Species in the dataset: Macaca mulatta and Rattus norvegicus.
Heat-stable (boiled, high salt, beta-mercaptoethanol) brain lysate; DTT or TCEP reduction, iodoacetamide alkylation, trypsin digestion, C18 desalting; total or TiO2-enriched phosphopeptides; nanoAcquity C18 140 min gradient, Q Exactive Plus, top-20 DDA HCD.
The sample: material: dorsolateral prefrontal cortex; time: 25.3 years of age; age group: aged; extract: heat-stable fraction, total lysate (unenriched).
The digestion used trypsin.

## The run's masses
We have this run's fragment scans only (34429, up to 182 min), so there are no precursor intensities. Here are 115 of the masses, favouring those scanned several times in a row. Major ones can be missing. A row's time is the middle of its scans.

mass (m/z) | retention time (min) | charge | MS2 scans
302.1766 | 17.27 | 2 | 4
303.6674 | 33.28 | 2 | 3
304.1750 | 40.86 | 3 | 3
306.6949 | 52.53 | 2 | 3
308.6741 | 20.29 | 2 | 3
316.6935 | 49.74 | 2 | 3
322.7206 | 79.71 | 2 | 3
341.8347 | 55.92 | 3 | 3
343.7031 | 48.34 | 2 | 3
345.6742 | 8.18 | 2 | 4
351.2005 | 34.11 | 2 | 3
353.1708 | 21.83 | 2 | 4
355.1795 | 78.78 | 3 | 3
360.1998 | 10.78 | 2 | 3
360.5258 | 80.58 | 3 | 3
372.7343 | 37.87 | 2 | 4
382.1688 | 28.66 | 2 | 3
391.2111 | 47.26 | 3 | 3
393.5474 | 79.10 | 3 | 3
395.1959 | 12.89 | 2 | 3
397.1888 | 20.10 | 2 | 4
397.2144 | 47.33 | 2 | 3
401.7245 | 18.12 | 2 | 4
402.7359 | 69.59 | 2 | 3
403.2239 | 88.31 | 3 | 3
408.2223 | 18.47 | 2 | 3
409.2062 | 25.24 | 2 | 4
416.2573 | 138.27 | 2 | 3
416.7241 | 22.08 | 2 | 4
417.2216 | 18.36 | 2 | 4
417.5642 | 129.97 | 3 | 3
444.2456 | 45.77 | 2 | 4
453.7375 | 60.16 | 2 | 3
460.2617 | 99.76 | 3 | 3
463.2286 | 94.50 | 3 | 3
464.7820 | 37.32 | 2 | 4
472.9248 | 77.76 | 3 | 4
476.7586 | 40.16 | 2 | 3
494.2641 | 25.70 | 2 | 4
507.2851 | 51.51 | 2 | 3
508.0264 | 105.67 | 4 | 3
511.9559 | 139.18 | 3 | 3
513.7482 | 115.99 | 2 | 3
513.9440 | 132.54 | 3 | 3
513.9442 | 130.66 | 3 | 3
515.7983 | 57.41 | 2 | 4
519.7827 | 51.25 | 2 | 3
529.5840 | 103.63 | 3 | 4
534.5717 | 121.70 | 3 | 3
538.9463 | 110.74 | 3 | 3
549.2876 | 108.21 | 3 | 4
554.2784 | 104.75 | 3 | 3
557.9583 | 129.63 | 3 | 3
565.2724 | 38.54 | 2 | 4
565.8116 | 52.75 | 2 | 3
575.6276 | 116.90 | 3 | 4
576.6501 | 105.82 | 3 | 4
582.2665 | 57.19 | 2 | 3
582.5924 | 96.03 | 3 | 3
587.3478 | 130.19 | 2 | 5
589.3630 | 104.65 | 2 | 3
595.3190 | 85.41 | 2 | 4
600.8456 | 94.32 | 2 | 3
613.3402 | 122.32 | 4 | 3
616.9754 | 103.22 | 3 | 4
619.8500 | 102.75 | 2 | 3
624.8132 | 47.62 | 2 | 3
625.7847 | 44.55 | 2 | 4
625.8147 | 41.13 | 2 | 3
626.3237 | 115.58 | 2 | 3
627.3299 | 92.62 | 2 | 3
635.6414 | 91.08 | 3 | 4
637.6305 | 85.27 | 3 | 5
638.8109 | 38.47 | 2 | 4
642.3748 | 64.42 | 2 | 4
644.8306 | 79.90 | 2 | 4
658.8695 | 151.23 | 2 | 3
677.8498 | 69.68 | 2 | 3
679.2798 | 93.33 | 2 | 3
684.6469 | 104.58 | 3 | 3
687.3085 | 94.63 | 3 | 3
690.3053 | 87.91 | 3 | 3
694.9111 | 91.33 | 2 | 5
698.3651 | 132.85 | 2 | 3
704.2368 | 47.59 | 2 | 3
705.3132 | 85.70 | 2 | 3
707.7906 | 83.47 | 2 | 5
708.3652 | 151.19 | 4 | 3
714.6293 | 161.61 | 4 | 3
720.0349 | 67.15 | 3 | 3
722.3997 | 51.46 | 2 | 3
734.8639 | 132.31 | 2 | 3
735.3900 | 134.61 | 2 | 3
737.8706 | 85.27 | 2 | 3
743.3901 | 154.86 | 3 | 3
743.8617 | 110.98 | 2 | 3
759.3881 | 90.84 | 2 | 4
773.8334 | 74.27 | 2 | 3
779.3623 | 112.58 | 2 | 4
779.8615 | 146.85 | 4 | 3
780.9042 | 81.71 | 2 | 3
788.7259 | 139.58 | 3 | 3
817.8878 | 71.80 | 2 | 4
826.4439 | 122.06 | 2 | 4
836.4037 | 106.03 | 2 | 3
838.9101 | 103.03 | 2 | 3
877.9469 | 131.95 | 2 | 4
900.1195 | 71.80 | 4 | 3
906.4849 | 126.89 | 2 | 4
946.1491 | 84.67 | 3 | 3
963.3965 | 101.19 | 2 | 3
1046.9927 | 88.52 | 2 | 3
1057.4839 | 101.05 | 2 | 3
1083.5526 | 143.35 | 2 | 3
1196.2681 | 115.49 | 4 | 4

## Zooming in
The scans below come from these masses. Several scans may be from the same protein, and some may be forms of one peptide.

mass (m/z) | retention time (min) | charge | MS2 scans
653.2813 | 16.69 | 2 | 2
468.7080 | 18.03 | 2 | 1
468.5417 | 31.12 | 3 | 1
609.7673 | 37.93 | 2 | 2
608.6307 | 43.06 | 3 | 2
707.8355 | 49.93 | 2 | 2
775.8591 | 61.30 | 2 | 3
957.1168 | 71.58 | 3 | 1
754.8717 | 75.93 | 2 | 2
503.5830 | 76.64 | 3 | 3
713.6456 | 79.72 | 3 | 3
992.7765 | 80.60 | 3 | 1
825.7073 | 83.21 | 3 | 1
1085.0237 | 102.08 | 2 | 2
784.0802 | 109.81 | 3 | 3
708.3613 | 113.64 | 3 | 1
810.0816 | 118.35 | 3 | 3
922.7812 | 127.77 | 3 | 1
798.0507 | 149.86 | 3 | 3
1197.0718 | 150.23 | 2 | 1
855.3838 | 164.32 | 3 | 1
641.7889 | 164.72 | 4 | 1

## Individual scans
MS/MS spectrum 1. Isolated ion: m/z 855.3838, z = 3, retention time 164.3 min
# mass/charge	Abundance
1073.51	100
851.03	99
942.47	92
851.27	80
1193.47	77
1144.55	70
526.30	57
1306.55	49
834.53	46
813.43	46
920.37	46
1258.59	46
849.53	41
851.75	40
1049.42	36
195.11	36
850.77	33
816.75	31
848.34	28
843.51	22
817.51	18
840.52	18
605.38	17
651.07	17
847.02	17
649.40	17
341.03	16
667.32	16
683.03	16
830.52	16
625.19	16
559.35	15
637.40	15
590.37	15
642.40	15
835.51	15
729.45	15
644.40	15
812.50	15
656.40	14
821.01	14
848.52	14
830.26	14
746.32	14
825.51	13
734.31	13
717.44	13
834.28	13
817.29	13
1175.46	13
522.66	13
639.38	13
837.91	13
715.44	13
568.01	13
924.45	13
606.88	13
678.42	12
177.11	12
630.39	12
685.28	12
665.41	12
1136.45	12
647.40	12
Assigned peaks: {"y4": 526.30, "y5": 639.38, "y7": 813.43, "y8": 942.47, "y9": 1073.51, "y10": 1144.55, "y11": 1258.59, "b6": 734.31, "b7": 920.37, "b8": 1049.42, "b9": 1136.45, "b10": 1193.47, "b11": 1306.55, "b13²⁺": 746.32, "y8-H2O": 924.45, "b10-H2O": 1175.46}
Top candidate: KPDYDDWESGLNAMECALHLEK
Estimated probability: 99%

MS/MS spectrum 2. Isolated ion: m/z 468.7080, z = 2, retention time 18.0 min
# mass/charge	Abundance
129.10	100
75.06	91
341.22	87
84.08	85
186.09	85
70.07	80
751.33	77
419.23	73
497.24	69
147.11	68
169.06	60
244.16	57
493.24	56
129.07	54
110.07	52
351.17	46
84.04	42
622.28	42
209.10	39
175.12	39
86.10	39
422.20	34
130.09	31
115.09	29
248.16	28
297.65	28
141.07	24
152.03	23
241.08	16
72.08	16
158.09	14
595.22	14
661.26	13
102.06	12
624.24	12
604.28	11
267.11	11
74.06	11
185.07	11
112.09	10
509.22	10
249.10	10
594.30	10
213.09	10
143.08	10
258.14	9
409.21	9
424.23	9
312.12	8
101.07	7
Assigned peaks: {"y1": 147.11, "y2": 248.16, "y3": 351.17, "y4": 422.20, "y5": 493.24, "y6": 622.28, "y7": 751.33, "b2": 186.09, "y1-H2O": 129.10, "y1-NH3": 130.09, "y6-H2O": 604.28, "b2-NH3": 169.06, "a2": 158.09, "immonium T": 74.06, "immonium E-H2O": 84.04, "immonium K-NH3": 84.08, "immonium Q": 101.07, "immonium E": 102.06}
Top candidate: GQEEAACTK
Estimated probability: 99%

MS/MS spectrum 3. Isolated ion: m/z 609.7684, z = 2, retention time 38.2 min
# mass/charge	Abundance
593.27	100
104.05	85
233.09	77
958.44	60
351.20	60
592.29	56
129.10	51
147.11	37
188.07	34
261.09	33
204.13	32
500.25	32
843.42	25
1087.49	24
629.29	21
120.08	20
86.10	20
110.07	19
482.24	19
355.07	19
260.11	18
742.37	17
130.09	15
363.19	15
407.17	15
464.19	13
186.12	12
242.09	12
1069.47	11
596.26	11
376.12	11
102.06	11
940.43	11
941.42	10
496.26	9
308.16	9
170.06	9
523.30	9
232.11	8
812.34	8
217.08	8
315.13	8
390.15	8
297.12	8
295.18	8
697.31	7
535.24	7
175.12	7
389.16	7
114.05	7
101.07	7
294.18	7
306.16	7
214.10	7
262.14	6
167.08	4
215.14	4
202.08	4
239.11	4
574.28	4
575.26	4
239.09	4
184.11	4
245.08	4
Assigned peaks: {"y1": 147.11, "y2": 262.14, "y3": 363.19, "y4": 500.25, "y5": 629.29, "y6": 742.37, "y7": 843.42, "y8": 958.44, "y9": 1087.49, "b2": 261.09, "b3": 376.12, "y1-H2O": 129.10, "y1-NH3": 130.09, "y4-H2O": 482.24, "y8-H2O": 940.43, "y8-NH3": 941.42, "y9-H2O": 1069.47, "y9-H2O²⁺": 535.24, "a2": 233.09, "int(TL)": 215.14, "int(DT)": 217.08, "int(HT)": 239.11, "int(ED)": 245.08, "immonium L/I": 86.10, "immonium E": 102.06, "immonium M": 104.05, "immonium H": 110.07}
Top candidate: MEDTLEHTDK
Estimated probability: 99%

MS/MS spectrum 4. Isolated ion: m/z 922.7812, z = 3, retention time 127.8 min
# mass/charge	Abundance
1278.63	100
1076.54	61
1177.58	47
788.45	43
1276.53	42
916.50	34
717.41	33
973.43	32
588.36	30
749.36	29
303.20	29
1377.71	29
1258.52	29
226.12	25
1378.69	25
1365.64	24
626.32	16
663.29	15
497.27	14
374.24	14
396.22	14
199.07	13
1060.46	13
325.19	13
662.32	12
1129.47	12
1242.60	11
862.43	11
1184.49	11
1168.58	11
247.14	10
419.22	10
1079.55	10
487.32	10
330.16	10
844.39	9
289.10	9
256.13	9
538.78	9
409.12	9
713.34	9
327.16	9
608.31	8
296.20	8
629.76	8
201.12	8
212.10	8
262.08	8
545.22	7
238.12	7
Assigned peaks: {"y3": 303.20, "y4": 374.24, "y5": 487.32, "y6": 588.36, "y7": 717.41, "y8": 788.45, "y9": 916.50, "y10": 1076.54, "y10²⁺": 538.78, "y11": 1177.58, "y12": 1278.63, "y13": 1377.71, "b4": 396.22, "b5": 497.27, "b6": 626.32, "b7": 713.34, "b8": 844.39, "b9": 973.43, "b10": 1060.46, "b12": 1276.53, "b6-H2O": 608.31, "b11-H2O": 1129.47, "b12-H2O": 1258.52, "int(VT)": 201.12, "int(PQ)": 226.12, "int(TC(+57.02))": 262.08, "int(C(+57.02)Q)": 289.10, "int(PQV)": 325.19, "int(VTE)": 330.16}
Top candidate: APQVTESMESSELVTTC(+57.02)QAETLAGVK
Estimated probability: 99%

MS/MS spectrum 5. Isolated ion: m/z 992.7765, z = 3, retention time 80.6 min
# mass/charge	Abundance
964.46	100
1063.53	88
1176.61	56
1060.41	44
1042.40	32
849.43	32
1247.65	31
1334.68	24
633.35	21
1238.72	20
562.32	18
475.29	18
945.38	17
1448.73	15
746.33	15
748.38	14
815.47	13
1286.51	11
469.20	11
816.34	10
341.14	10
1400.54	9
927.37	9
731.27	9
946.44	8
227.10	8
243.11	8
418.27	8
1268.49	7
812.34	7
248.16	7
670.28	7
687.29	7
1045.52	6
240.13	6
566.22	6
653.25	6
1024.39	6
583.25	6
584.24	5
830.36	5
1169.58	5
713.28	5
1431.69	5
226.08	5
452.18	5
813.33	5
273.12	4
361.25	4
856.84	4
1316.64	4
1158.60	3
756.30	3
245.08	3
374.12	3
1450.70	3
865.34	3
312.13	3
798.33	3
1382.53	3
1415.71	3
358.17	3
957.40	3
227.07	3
Assigned peaks: {"y2": 248.16, "y3": 361.25, "y4": 418.27, "y5": 475.29, "y6": 562.32, "y7": 633.35, "y8": 748.38, "y9": 849.43, "y10": 964.46, "y11": 1063.53, "y12": 1176.61, "y13": 1247.65, "y14": 1334.68, "y15": 1448.73, "b2": 245.08, "b3": 374.12, "b8": 830.36, "b9": 945.38, "b10": 1060.41, "b13": 1400.54, "b16²⁺": 865.34, "b18²⁺": 957.40, "y11-H2O": 1045.52, "y12-H2O": 1158.60, "y15-NH3": 1431.69, "b2-H2O": 227.07, "b8-H2O": 812.34, "b9-H2O": 927.37, "b10-H2O": 1042.40, "b12-H2O": 1268.49, "b13-H2O": 1382.53, "b16-NH3²⁺": 856.84, "int(PE)": 227.10, "int(NQ)": 243.11, "int(NSA)": 273.12, "int(PEN)": 341.14, "int(KGGD)": 358.17, "int(PENQ)": 469.20, "int(PENQN)": 583.25, "int(PENQNS)": 670.28}
Top candidate: EDEKGGDVDDPENQNSALVDTDASGGLTK
Estimated probability: 99%

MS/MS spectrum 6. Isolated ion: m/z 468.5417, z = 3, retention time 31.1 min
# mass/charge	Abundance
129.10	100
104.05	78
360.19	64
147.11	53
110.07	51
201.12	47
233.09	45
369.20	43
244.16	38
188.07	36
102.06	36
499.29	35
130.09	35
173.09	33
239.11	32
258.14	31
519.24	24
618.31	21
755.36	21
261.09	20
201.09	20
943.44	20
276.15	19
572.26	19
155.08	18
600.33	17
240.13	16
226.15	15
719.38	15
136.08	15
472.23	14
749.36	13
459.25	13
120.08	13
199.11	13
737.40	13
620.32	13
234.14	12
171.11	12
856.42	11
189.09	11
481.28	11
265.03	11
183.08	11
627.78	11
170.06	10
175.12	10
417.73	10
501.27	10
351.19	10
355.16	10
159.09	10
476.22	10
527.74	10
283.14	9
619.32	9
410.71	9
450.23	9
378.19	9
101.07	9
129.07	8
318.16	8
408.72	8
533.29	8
Assigned peaks: {"y1": 147.11, "y2": 276.15, "y4": 519.24, "y5": 618.31, "y6": 755.36, "y6²⁺": 378.19, "y7": 856.42, "y8": 943.44, "y8²⁺": 472.23, "y10²⁺": 572.26, "b2": 261.09, "y1-H2O": 129.10, "y1-NH3": 130.09, "y2-H2O": 258.14, "y9-H2O²⁺": 527.74, "y11-H2O²⁺": 627.78, "a2": 233.09, "immonium E": 102.06, "immonium M": 104.05, "immonium H": 110.07}
Top candidate: MEAESTHVNEEK
Estimated probability: 99%

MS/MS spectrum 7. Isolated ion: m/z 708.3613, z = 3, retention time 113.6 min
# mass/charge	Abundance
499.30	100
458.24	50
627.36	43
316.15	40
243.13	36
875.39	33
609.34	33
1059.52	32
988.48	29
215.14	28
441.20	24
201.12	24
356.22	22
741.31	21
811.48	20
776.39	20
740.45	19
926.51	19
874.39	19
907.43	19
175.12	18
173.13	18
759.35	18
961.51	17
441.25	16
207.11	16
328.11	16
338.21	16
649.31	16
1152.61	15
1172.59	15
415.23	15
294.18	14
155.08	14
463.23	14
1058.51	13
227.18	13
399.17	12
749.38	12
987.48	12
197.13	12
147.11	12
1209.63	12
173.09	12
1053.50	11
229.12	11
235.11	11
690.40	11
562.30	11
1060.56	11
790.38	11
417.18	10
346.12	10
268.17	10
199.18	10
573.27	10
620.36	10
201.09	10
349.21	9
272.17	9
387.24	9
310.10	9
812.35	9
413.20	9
Assigned peaks: {"y1": 175.12, "y4": 499.30, "y5": 627.36, "y6": 740.45, "y7": 811.48, "y8": 926.51, "y10": 1152.61, "y11": 1209.63, "y15²⁺": 776.39, "b3": 346.12, "b3-H2O": 328.11, "b4-H2O": 441.20, "int(LPG)": 268.17}
Top candidate: EESLLPGTSGPEDALQPVQR
Estimated probability: 99%

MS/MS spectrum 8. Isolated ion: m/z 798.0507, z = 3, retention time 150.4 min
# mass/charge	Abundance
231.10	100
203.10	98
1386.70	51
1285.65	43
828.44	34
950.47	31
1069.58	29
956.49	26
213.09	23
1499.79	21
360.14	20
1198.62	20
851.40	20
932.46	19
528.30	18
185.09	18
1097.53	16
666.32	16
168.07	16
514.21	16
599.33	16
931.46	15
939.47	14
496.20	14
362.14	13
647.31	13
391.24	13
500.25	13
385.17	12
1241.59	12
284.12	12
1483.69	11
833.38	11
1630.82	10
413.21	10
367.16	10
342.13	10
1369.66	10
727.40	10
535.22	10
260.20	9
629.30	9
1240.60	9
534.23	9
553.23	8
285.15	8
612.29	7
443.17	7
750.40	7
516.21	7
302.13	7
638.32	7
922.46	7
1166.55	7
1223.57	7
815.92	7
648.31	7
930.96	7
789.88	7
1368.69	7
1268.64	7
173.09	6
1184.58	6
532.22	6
Assigned peaks: {"y2": 260.20, "y3": 391.24, "y4": 528.30, "y5": 599.33, "y7": 828.44, "y8": 956.49, "y9": 1069.58, "y10": 1198.62, "y11": 1285.65, "y12": 1386.70, "y13": 1499.79, "y13²⁺": 750.40, "y14": 1630.82, "y14²⁺": 815.92, "y16²⁺": 930.96, "b2": 231.10, "b3": 360.14, "b5": 532.22, "y8-NH3": 939.47, "y11-NH3": 1268.64, "y12-H2O": 1368.69, "y12-NH3": 1369.66, "b2-H2O": 213.09, "b3-H2O": 342.13, "b4-H2O": 443.17, "b5-H2O": 514.21, "a2": 203.10, "int(TA)": 173.09, "int(ETA-H2O)": 284.12, "int(ETA)": 302.13, "int(TEM)": 362.14}
Top candidate: TEETATEMLTSELQTQAHMIK
Estimated probability: 99%

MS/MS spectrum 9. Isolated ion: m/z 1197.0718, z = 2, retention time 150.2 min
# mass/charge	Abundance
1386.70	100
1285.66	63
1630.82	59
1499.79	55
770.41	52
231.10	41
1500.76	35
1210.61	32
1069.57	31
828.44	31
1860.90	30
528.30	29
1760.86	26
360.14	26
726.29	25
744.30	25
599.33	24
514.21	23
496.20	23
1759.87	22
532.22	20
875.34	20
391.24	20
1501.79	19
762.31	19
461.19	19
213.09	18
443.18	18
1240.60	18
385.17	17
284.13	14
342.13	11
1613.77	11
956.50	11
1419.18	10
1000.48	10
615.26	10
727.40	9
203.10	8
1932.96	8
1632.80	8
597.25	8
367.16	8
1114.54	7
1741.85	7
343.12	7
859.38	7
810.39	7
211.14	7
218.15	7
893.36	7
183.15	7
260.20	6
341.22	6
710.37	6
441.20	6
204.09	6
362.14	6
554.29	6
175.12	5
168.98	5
Assigned peaks: {"y2": 260.20, "y3": 391.24, "y4": 528.30, "y5": 599.33, "y6": 727.40, "y7": 828.44, "y8": 956.50, "y9": 1069.57, "y11": 1285.66, "y12": 1386.70, "y13": 1499.79, "y14": 1630.82, "y15": 1759.87, "y16": 1860.90, "b2": 231.10, "b3": 360.14, "b4": 461.19, "b5": 532.22, "b7": 762.31, "b8": 893.36, "y6-NH3": 710.37, "y15-H2O": 1741.85, "b2-H2O": 213.09, "b3-H2O": 342.13, "b4-H2O": 443.18, "b5-H2O": 514.21, "b6-H2O": 615.26, "b7-H2O": 744.30, "b8-H2O": 875.34, "a2": 203.10, "int(TEM)": 362.14}
Top candidate: TEETATEMLTSELQTQAHMIK with an M+1 precursor
Estimated probability: 99%

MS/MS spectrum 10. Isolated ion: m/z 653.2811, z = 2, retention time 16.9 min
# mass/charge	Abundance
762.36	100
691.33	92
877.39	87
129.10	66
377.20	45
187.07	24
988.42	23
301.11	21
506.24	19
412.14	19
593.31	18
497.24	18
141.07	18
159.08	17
Assigned peaks: {"y3": 377.20, "y4": 506.24, "y6": 691.33, "y7": 762.36, "y8": 877.39, "b2": 187.07, "b3": 301.11, "y1-H2O": 129.10, "y9-NH3": 988.42, "b4-NH3": 412.14, "a2": 159.08}
Top candidate: ADNQDAGQETEK
Estimated probability: 99%

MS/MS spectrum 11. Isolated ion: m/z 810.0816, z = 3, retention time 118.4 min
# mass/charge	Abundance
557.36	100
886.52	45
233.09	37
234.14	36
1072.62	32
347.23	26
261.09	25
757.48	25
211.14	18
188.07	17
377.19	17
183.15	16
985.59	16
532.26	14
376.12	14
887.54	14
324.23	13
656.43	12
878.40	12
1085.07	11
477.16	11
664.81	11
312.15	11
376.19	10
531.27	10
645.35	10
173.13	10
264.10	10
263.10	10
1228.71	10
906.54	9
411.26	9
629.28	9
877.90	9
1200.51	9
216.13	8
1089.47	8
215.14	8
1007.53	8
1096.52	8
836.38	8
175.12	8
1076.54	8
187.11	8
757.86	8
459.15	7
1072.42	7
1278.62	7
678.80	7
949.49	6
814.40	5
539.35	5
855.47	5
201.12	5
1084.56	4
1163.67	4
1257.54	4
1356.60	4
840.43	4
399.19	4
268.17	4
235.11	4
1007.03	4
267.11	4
Assigned peaks: {"y2": 234.14, "y3": 347.23, "y5": 557.36, "y6": 656.43, "y7": 757.48, "y8": 886.52, "y9": 985.59, "y10": 1072.62, "y12": 1228.71, "y16²⁺": 855.47, "b2": 261.09, "b3": 376.12, "b4": 477.16, "b9": 1072.42, "b10": 1200.51, "b11": 1257.54, "b11²⁺": 629.28, "b12": 1356.60, "b12²⁺": 678.80, "b15²⁺": 836.38, "y2-H2O": 216.13, "y5-H2O": 539.35, "b4-H2O": 459.15, "b16-H2O²⁺": 877.90, "a2": 233.09, "int(TV-CO)": 173.13, "int(PI-CO)": 183.15, "int(VS)": 187.11, "int(TV)": 201.12, "int(PI)": 211.14, "int(TL)": 215.14, "int(EH)": 267.11, "int(PIL)": 324.23, "int(TVPI)": 411.26, "b16-H2O²⁺ M+1": 878.40}
Top candidate: MEDTLEHTDKGVSVETVPILSK
Estimated probability: 99%

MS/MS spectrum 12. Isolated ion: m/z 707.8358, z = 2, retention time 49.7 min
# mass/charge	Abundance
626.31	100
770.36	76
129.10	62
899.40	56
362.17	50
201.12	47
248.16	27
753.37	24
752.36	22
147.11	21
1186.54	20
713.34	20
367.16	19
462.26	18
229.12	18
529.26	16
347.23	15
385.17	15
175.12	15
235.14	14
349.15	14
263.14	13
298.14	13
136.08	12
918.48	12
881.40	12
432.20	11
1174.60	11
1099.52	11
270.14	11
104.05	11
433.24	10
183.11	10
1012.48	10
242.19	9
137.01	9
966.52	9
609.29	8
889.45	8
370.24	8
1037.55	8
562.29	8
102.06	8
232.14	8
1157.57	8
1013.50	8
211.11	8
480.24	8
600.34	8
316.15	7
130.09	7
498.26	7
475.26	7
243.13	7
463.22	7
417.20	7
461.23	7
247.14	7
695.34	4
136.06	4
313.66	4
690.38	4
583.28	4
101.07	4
Assigned peaks: {"y1": 175.12, "y3": 432.20, "y4": 529.26, "y5": 626.31, "y6": 713.34, "y7": 770.36, "y8": 899.40, "y9": 1012.48, "y10": 1099.52, "y11": 1186.54, "b2": 229.12, "b3": 316.15, "y7-H2O": 752.36, "y8-H2O": 881.40, "b2-H2O": 211.11, "b3-H2O": 298.14, "b4-H2O": 385.17, "b5-H2O": 498.26, "a1": 102.06, "a2": 201.12, "int(LE)": 243.13, "int(SSLE)": 417.20}
Top candidate: EVSSLEGSPPPC(+57.02)R
Estimated probability: 99%

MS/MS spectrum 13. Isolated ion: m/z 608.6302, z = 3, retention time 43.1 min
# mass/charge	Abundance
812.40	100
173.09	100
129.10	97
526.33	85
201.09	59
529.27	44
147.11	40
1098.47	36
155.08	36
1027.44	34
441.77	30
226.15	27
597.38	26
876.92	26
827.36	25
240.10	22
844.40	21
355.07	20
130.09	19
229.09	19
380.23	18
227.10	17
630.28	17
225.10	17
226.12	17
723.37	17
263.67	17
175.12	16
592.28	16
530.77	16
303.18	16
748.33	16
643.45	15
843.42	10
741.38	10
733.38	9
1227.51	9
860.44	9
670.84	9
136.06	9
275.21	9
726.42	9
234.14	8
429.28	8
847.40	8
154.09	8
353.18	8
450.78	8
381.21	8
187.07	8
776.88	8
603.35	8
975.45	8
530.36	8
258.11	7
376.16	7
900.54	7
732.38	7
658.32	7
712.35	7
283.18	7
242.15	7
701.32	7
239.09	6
Assigned peaks: {"y1": 147.11, "y2": 275.21, "y4": 429.28, "y5": 526.33, "y5²⁺": 263.67, "y6": 597.38, "y7": 726.42, "y14²⁺": 776.88, "y15²⁺": 812.40, "y16²⁺": 876.92, "b2": 201.09, "b9": 1027.44, "b10": 1098.47, "b11": 1227.51, "y1-H2O": 129.10, "y1-NH3": 130.09, "a2": 173.09, "int(PG)": 155.08, "int(DA)": 187.07, "int(APG)": 226.12, "int(PK)": 226.15, "int(PE)": 227.10, "int(GPK)": 283.18, "int(PGPK)": 380.23}
Top candidate: AEAERPEEDAEAPGPKK
Estimated probability: 99%

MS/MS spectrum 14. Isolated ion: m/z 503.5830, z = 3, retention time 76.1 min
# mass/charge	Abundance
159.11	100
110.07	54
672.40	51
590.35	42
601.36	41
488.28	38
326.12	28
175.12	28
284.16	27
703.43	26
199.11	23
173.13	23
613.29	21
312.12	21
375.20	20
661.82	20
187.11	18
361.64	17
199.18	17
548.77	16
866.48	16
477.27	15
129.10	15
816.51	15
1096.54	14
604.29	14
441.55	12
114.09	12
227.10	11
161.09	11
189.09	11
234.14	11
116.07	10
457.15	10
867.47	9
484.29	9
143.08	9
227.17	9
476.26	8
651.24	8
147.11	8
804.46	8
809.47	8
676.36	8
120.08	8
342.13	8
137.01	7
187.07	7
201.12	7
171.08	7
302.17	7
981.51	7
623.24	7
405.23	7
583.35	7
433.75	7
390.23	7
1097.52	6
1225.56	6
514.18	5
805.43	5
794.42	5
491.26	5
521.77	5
Assigned peaks: {"y1": 175.12, "y3": 375.20, "y4": 488.28, "y5": 601.36, "y6": 672.40, "y7": 809.47, "y7²⁺": 405.23, "y8": 866.48, "y8²⁺": 433.75, "y9": 981.51, "y9²⁺": 491.26, "y10": 1096.54, "y10²⁺": 548.77, "y11²⁺": 613.29, "y12²⁺": 661.82, "y12³⁺": 441.55, "b2": 187.11, "b3": 284.16, "y5-H2O": 583.35, "y11-H2O²⁺": 604.29, "a2": 159.11, "int(PE-CO)": 199.11, "int(LL-CO)": 199.18, "int(PE)": 227.10, "int(LL)": 227.17, "int(PED)": 342.13, "int(PEDD)": 457.15, "int(PEDDG)": 514.18, "int(PEDDGH)": 651.24, "immonium H": 110.07}
Top candidate: SVPEDDGHALLAER
Estimated probability: 99%

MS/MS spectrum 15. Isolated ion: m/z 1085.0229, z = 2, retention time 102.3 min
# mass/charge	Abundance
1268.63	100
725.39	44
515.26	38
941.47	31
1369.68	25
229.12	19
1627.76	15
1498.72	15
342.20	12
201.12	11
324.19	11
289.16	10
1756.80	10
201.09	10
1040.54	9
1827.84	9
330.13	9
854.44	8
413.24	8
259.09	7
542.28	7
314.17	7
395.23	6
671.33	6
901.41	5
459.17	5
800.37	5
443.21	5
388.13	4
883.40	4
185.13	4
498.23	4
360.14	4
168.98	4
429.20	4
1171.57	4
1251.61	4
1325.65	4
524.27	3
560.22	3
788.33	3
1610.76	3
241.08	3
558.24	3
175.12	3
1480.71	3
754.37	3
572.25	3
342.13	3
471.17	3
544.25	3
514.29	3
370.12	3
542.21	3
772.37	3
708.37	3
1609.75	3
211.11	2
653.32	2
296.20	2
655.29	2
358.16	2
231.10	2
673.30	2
Assigned peaks: {"y1": 175.12, "y2": 289.16, "y4": 515.26, "y6": 725.39, "y7": 854.44, "y8": 941.47, "y9": 1040.54, "y10": 1171.57, "y11": 1268.63, "y12": 1369.68, "y13": 1498.72, "y14": 1627.76, "y15": 1756.80, "y16": 1827.84, "b2": 229.12, "b3": 342.20, "b4": 413.24, "b5": 542.28, "b7": 800.37, "b8": 901.41, "y4-NH3": 498.23, "y6-NH3": 708.37, "y11-NH3": 1251.61, "y13-H2O": 1480.71, "y14-H2O": 1609.75, "b2-H2O": 211.11, "b3-H2O": 324.19, "b4-H2O": 395.23, "b5-H2O": 524.27, "b8-H2O": 883.40, "a2": 201.12, "a5": 514.29, "a7": 772.37, "int(IA)": 185.13, "int(AE)": 201.09, "int(ET)": 231.10, "int(EE-H2O)": 241.08, "int(EE)": 259.09, "int(IAE)": 314.17, "int(AEE)": 330.13, "int(EET)": 360.14, "int(EEE-H2O)": 370.12, "int(EEE)": 388.13, "int(IAEE)": 443.21, "int(AEEE)": 459.17, "int(PMVSE)": 544.25, "y14-H2O M+1": 1610.76}
Top candidate: EVIAEEETPMVSEPLPENR
Estimated probability: 99%

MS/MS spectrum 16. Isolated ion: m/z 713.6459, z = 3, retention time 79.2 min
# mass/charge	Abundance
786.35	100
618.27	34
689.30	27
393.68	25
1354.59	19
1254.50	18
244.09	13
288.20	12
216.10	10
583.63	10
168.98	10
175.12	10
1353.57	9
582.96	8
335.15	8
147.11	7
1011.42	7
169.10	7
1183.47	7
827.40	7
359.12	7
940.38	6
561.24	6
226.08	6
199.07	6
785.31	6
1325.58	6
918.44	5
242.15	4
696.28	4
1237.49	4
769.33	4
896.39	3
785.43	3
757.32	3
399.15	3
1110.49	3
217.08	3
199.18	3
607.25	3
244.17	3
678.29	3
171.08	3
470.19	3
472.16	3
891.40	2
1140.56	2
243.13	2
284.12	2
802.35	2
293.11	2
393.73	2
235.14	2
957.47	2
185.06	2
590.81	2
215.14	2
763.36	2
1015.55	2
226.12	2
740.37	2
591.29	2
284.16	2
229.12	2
Assigned peaks: {"y1": 175.12, "y2": 335.15, "y4": 561.24, "y5": 618.27, "y6": 689.30, "y7": 786.35, "y7²⁺": 393.68, "y13": 1354.59, "b2": 244.09, "b3": 359.12, "b11": 1183.47, "b12": 1254.50, "b13": 1353.57, "y7-NH3": 769.33, "b2-H2O": 226.08, "a2": 216.10, "a13": 1325.58, "int(PA)": 169.10, "int(PAG)": 226.12, "int(PGE)": 284.12, "int(PGED)": 399.15, "int(PGEDA)": 470.19}
Top candidate: NEDFAAHPGEDAVPAGPEC(+57.02)R
Estimated probability: 99%

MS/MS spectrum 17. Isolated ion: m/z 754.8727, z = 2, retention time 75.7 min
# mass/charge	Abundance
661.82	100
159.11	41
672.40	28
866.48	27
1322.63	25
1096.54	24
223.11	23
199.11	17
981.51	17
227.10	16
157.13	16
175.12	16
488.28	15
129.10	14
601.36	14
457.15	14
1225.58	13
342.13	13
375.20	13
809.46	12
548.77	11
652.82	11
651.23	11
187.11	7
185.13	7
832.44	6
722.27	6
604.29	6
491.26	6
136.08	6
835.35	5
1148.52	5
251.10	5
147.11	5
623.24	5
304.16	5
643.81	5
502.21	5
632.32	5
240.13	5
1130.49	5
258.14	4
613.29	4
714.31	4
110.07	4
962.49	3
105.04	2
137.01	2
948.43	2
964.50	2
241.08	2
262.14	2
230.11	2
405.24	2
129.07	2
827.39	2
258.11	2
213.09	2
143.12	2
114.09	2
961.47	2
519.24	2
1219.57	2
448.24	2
Same neutral mass as scan 14, at another charge and at about the same time. Recurring here: scan 14's y7²⁺, y8, y9, y9²⁺, y10, y10²⁺, y11²⁺ and y12²⁺.
Assigned peaks: {"y1": 175.12, "y2": 304.16, "y3": 375.20, "y4": 488.28, "y5": 601.36, "y6": 672.40, "y7": 809.46, "y7²⁺": 405.24, "y8": 866.48, "y9": 981.51, "y9²⁺": 491.26, "y10": 1096.54, "y10²⁺": 548.77, "y11": 1225.58, "y11²⁺": 613.29, "y12": 1322.63, "y12²⁺": 661.82, "b2": 187.11, "y11-H2O²⁺": 604.29, "y12-H2O²⁺": 652.82, "a2": 159.11, "int(AL-CO)": 157.13, "int(AL)": 185.13, "int(PE-CO)": 199.11, "int(PE)": 227.10, "int(PED)": 342.13, "int(PEDD)": 457.15, "int(PEDDGH)": 651.23, "immonium H": 110.07}
Top candidate: SVPEDDGHALLAER
Estimated probability: 99%

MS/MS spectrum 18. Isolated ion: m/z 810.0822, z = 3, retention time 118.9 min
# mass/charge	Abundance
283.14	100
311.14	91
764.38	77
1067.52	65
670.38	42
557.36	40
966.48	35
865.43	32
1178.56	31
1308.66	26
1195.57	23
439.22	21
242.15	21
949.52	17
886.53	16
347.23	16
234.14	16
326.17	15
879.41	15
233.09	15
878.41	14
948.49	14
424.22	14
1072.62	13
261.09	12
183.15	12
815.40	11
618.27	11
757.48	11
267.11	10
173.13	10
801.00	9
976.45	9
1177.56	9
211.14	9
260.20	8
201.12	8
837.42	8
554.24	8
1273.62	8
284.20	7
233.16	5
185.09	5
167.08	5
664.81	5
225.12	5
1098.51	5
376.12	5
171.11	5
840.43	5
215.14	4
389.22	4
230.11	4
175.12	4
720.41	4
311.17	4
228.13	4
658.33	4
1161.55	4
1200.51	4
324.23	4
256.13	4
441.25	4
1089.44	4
The same precursor as scan 11. Recurring here: scan 11's b3, b10, y2, y3, y5, y7, y8 and y10.
Assigned peaks: {"y2": 234.14, "y3": 347.23, "y5": 557.36, "y7": 757.48, "y8": 886.53, "y10": 1072.62, "b2": 261.09, "b3": 376.12, "b10": 1200.51, "b18-NH3²⁺": 976.45, "a2": 233.09}
Top candidate: MEDTLEHTDKGVSVETVPILSK
Estimated probability: 90%
Probable co-eluting peptide: YFLQTTTPLDYEK/2 at m/z 809.90, with b2 311.14, b3 424.22, y3 439.22, y6 764.38, y7 865.43, y8 966.48, y9 1067.52, y10 1195.57, y11 1308.66

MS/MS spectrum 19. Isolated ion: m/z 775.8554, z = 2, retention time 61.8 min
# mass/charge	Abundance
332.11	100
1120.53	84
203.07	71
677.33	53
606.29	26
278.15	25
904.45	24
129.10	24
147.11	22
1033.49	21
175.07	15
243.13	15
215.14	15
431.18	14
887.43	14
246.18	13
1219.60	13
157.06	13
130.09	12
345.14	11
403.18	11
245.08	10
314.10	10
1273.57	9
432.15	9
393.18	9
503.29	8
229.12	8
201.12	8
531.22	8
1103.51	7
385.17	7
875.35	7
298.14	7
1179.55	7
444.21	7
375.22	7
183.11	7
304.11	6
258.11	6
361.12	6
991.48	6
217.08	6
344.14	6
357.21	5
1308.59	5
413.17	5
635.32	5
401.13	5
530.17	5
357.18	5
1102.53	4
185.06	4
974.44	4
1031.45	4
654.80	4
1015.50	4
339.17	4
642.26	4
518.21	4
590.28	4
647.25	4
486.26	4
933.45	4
Assigned peaks: {"y1": 147.11, "y2": 246.18, "y3": 375.22, "y4": 503.29, "y5": 606.29, "y6": 677.33, "y8": 904.45, "y9": 1033.49, "y10": 1120.53, "y11": 1219.60, "b2": 203.07, "b3": 332.11, "b4": 431.18, "b5": 518.21, "b6": 647.25, "y1-H2O": 129.10, "y1-NH3": 130.09, "y3-H2O": 357.21, "y4-NH3": 486.26, "y8-NH3": 887.43, "y10-H2O": 1102.53, "y10-NH3": 1103.51, "b2-H2O": 185.06, "b3-H2O": 314.10, "b4-H2O": 413.17, "a2": 175.07, "a3": 304.11, "a4": 403.18, "int(EV-CO)": 201.12, "int(SE)": 217.08, "int(EV)": 229.12, "int(DE)": 245.08, "int(EQ)": 258.11, "int(EQV-H2O)": 339.17, "int(DEV)": 344.14, "int(SEQ)": 345.14, "int(EQV)": 357.18, "int(CQE)": 361.12, "int(VSEQ)": 444.21}
Top candidate: SDEVSEQVACQEVK
Estimated probability: 99%

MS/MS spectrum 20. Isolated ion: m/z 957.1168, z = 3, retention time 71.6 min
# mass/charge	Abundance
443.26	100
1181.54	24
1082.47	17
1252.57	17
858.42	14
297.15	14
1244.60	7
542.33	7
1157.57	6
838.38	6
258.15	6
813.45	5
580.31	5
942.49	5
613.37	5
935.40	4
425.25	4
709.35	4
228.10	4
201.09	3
Assigned peaks: {"y4": 443.26, "y5": 542.33, "y6": 613.37, "y8": 813.45, "y9": 942.49, "y12": 1157.57, "y13": 1244.60, "b5": 580.31, "b6": 709.35, "b7": 838.38, "b9": 1082.47, "b10": 1181.54, "b11": 1252.57, "y2-NH3": 258.15, "y4-H2O": 425.25, "b8-H2O": 935.40, "int(EA)": 201.09, "int(PAQ)": 297.15}
Top candidate: TVEIHEEN(+0.98)EVASGTQSGGTEAEAVPAQK
Estimated probability: 85%
Other possibilities: anything else, 15%

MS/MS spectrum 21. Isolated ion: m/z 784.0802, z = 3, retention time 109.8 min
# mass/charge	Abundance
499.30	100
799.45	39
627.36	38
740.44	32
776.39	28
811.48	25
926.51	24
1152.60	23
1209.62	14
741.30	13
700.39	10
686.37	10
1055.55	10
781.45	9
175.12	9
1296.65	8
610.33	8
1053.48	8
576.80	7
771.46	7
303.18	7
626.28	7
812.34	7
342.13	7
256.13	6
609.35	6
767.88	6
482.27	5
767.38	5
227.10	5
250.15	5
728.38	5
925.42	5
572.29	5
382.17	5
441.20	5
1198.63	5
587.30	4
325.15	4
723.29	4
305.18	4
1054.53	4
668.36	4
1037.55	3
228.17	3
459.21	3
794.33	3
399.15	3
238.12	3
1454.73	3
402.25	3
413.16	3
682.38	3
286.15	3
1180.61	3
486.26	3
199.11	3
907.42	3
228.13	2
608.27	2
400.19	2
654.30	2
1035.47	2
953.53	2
Against scan 7, the neutral mass is about 227.16 Da heavier. The peaks in common include that scan's y4, y5, y6, y7, y8, y10, y11 and y15²⁺.
Assigned peaks: {"y1": 175.12, "y2": 303.18, "y3": 402.25, "y4": 499.30, "y4²⁺": 250.15, "y5": 627.36, "y6": 740.44, "y7": 811.48, "y8": 926.51, "y9": 1055.55, "y10": 1152.60, "y10²⁺": 576.80, "y11": 1209.62, "y12": 1296.65, "y14": 1454.73, "y15²⁺": 776.39, "b2": 228.17, "b4": 486.26, "b6": 686.37, "b7": 799.45, "b9": 953.53, "b12": 1198.63, "y2-NH3": 286.15, "y4-NH3": 482.27, "y5-NH3": 610.33, "y15-H2O²⁺": 767.38, "y15-NH3²⁺": 767.88, "b6-H2O": 668.36, "b7-H2O": 781.45, "b10-NH3": 1037.55, "b12-H2O": 1180.61, "a7": 771.46, "int(PE-CO)": 199.11, "int(PE)": 227.10, "int(VQ)": 228.13, "int(PGT-H2O)": 238.12, "int(PGT)": 256.13, "int(PED)": 342.13, "int(GPED)": 399.15, "int(EESL)": 459.21}
Top candidate: VKEESLLPGTSGPEDALQPVQR
Estimated probability: 99%

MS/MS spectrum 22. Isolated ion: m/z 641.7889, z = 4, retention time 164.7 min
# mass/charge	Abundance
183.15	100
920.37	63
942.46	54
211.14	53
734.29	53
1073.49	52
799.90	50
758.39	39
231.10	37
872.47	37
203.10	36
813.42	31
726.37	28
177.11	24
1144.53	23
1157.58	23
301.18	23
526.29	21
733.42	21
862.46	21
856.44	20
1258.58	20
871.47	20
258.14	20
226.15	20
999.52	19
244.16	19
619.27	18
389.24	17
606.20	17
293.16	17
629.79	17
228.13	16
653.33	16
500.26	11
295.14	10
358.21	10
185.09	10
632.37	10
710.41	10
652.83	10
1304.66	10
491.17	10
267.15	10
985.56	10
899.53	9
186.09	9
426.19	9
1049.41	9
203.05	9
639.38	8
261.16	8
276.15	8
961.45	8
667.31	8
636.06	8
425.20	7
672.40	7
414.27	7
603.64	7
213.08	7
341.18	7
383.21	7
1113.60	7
The same neutral mass as scan 1, at another charge and at about the same time. The peaks in common include that scan's b8, y4, y5, y7, y8, y9, y10 and y11.
Assigned peaks: {"y2": 276.15, "y3": 389.24, "y4": 526.29, "y5": 639.38, "y6": 710.41, "y7": 813.42, "y8": 942.46, "y9": 1073.49, "y10": 1144.53, "y11": 1258.58, "y11²⁺": 629.79, "b2": 226.15, "b3": 341.18, "b5": 619.27, "b6": 734.29, "b7": 920.37, "b8": 1049.41, "y2-H2O": 258.14, "int(PDYD)": 491.17, "int(PDYDD)": 606.20}
Top candidate: KPDYDDWESGLNAMECALHLEK
Estimated probability: 99%

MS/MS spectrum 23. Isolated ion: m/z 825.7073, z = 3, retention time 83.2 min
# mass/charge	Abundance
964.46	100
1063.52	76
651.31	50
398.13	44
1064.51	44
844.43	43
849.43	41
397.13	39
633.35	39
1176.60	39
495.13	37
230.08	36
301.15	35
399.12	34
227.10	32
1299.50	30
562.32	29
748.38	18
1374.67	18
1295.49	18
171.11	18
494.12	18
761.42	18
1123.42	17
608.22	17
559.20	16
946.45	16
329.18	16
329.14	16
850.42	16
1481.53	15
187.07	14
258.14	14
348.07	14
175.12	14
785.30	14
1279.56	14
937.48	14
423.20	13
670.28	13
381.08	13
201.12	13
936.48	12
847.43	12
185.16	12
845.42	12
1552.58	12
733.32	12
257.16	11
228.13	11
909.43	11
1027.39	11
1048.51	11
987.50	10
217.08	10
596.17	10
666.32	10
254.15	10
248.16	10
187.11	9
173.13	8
Against scan 5, the neutral mass is about 501.21 Da lighter. Recurring here: that scan's y2, y6, y7, y8, y9, y10, y11 and y12. Moved by the same mass: scan 5's b8 to 329.14 (b4 here), b10 to 559.20 (b6 here).
Assigned peaks: {"y2": 248.16, "y6": 562.32, "y7": 633.35, "y8": 748.38, "y9": 849.43, "y10": 964.46, "y11": 1063.52, "y12": 1176.60, "b3": 230.08, "b4": 329.14, "b6": 559.20, "b8": 785.30, "b10": 1027.39, "b13": 1299.50, "y4-NH3²⁺": 201.12, "b11-H2O": 1123.42, "a4": 301.15, "int(GGL)": 228.13, "int(GGLT)": 329.18, "int(PENQNS)": 670.28}
Top candidate: GGDVDDPENQNSALVDTDASGGLTK
Estimated probability: 99%

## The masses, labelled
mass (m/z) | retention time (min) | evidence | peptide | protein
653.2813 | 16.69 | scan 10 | ADNQDAGQETEK | A kinase-anchoring proteins AKAP-5 and AKAP-12 calmodulin (CaM)-binding domain-containing protein (G7MQ44)
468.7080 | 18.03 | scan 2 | GQEEAACTK | A kinase-anchoring proteins AKAP-5 and AKAP-12 calmodulin (CaM)-binding domain-containing protein (G7MQ44)
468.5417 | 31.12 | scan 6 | MEAESTHVNEEK | A kinase-anchoring proteins AKAP-5 and AKAP-12 calmodulin (CaM)-binding domain-containing protein (G7MQ44)
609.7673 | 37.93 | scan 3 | MEDTLEHTDK | A kinase-anchoring proteins AKAP-5 and AKAP-12 calmodulin (CaM)-binding domain-containing protein (G7MQ44)
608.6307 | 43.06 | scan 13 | AEAERPEEDAEAPGPKK | A kinase-anchoring proteins AKAP-5 and AKAP-12 calmodulin (CaM)-binding domain-containing protein (G7MQ44)
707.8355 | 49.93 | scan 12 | EVSSLEGSPPPC(+57.02)R | A kinase-anchoring proteins AKAP-5 and AKAP-12 calmodulin (CaM)-binding domain-containing protein (G7MQ44)
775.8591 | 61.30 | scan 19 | SDEVSEQVACQEVK | A kinase-anchoring proteins AKAP-5 and AKAP-12 calmodulin (CaM)-binding domain-containing protein (G7MQ44)
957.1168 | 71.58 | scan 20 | TVEIHEEN(+0.98)EVASGTQSGGTEAEAVPAQK | A kinase-anchoring proteins AKAP-5 and AKAP-12 calmodulin (CaM)-binding domain-containing protein (G7MQ44)
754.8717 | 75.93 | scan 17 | SVPEDDGHALLAER | A kinase-anchoring proteins AKAP-5 and AKAP-12 calmodulin (CaM)-binding domain-containing protein (G7MQ44)
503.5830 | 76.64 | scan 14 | SVPEDDGHALLAER | A kinase-anchoring proteins AKAP-5 and AKAP-12 calmodulin (CaM)-binding domain-containing protein (G7MQ44)
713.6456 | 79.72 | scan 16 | NEDFAAHPGEDAVPAGPEC(+57.02)R | A kinase-anchoring proteins AKAP-5 and AKAP-12 calmodulin (CaM)-binding domain-containing protein (G7MQ44)
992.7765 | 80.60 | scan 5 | EDEKGGDVDDPENQNSALVDTDASGGLTK | A kinase-anchoring proteins AKAP-5 and AKAP-12 calmodulin (CaM)-binding domain-containing protein (G7MQ44)
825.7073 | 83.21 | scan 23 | GGDVDDPENQNSALVDTDASGGLTK | A kinase-anchoring proteins AKAP-5 and AKAP-12 calmodulin (CaM)-binding domain-containing protein (G7MQ44)
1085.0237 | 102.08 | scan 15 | EVIAEEETPMVSEPLPENR | A kinase-anchoring proteins AKAP-5 and AKAP-12 calmodulin (CaM)-binding domain-containing protein (G7MQ44)
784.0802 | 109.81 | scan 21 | VKEESLLPGTSGPEDALQPVQR | A kinase-anchoring proteins AKAP-5 and AKAP-12 calmodulin (CaM)-binding domain-containing protein (G7MQ44)
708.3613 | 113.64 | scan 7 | EESLLPGTSGPEDALQPVQR | A kinase-anchoring proteins AKAP-5 and AKAP-12 calmodulin (CaM)-binding domain-containing protein (G7MQ44)
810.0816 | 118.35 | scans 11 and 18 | MEDTLEHTDKGVSVETVPILSK | A kinase-anchoring proteins AKAP-5 and AKAP-12 calmodulin (CaM)-binding domain-containing protein (G7MQ44)
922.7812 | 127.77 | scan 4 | APQVTESMESSELVTTC(+57.02)QAETLAGVK | A kinase-anchoring proteins AKAP-5 and AKAP-12 calmodulin (CaM)-binding domain-containing protein (G7MQ44)
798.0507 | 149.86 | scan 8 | TEETATEMLTSELQTQAHMIK | A kinase-anchoring proteins AKAP-5 and AKAP-12 calmodulin (CaM)-binding domain-containing protein (G7MQ44)
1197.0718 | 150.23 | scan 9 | TEETATEMLTSELQTQAHMIK with an M+1 precursor | A kinase-anchoring proteins AKAP-5 and AKAP-12 calmodulin (CaM)-binding domain-containing protein (G7MQ44)
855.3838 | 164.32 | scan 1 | KPDYDDWESGLNAMECALHLEK | Ferritin (F7F2L7)
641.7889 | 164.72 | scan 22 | KPDYDDWESGLNAMECALHLEK | Ferritin (F7F2L7)

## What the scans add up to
- Scans 2, 3, 4, 5, 6, 7, 8, 9, 10, 11, 12, 13, 14, 15, 16, 17, 18, 19, 20, 21 and 23: 18 peptides of A kinase-anchoring proteins AKAP-5 and AKAP-12 calmodulin (CaM)-binding domain-containing protein (EGK_15252, G7MQ44). These scans cover residues 886-904, 996-1034, 1069-1094, 1137-1164, 1185-1206, 1292-1303, 1334-1355, 1407-1426, 1458-1471, 1511-1543, 1621-1634 and 1644-1672 of its 1729 residues.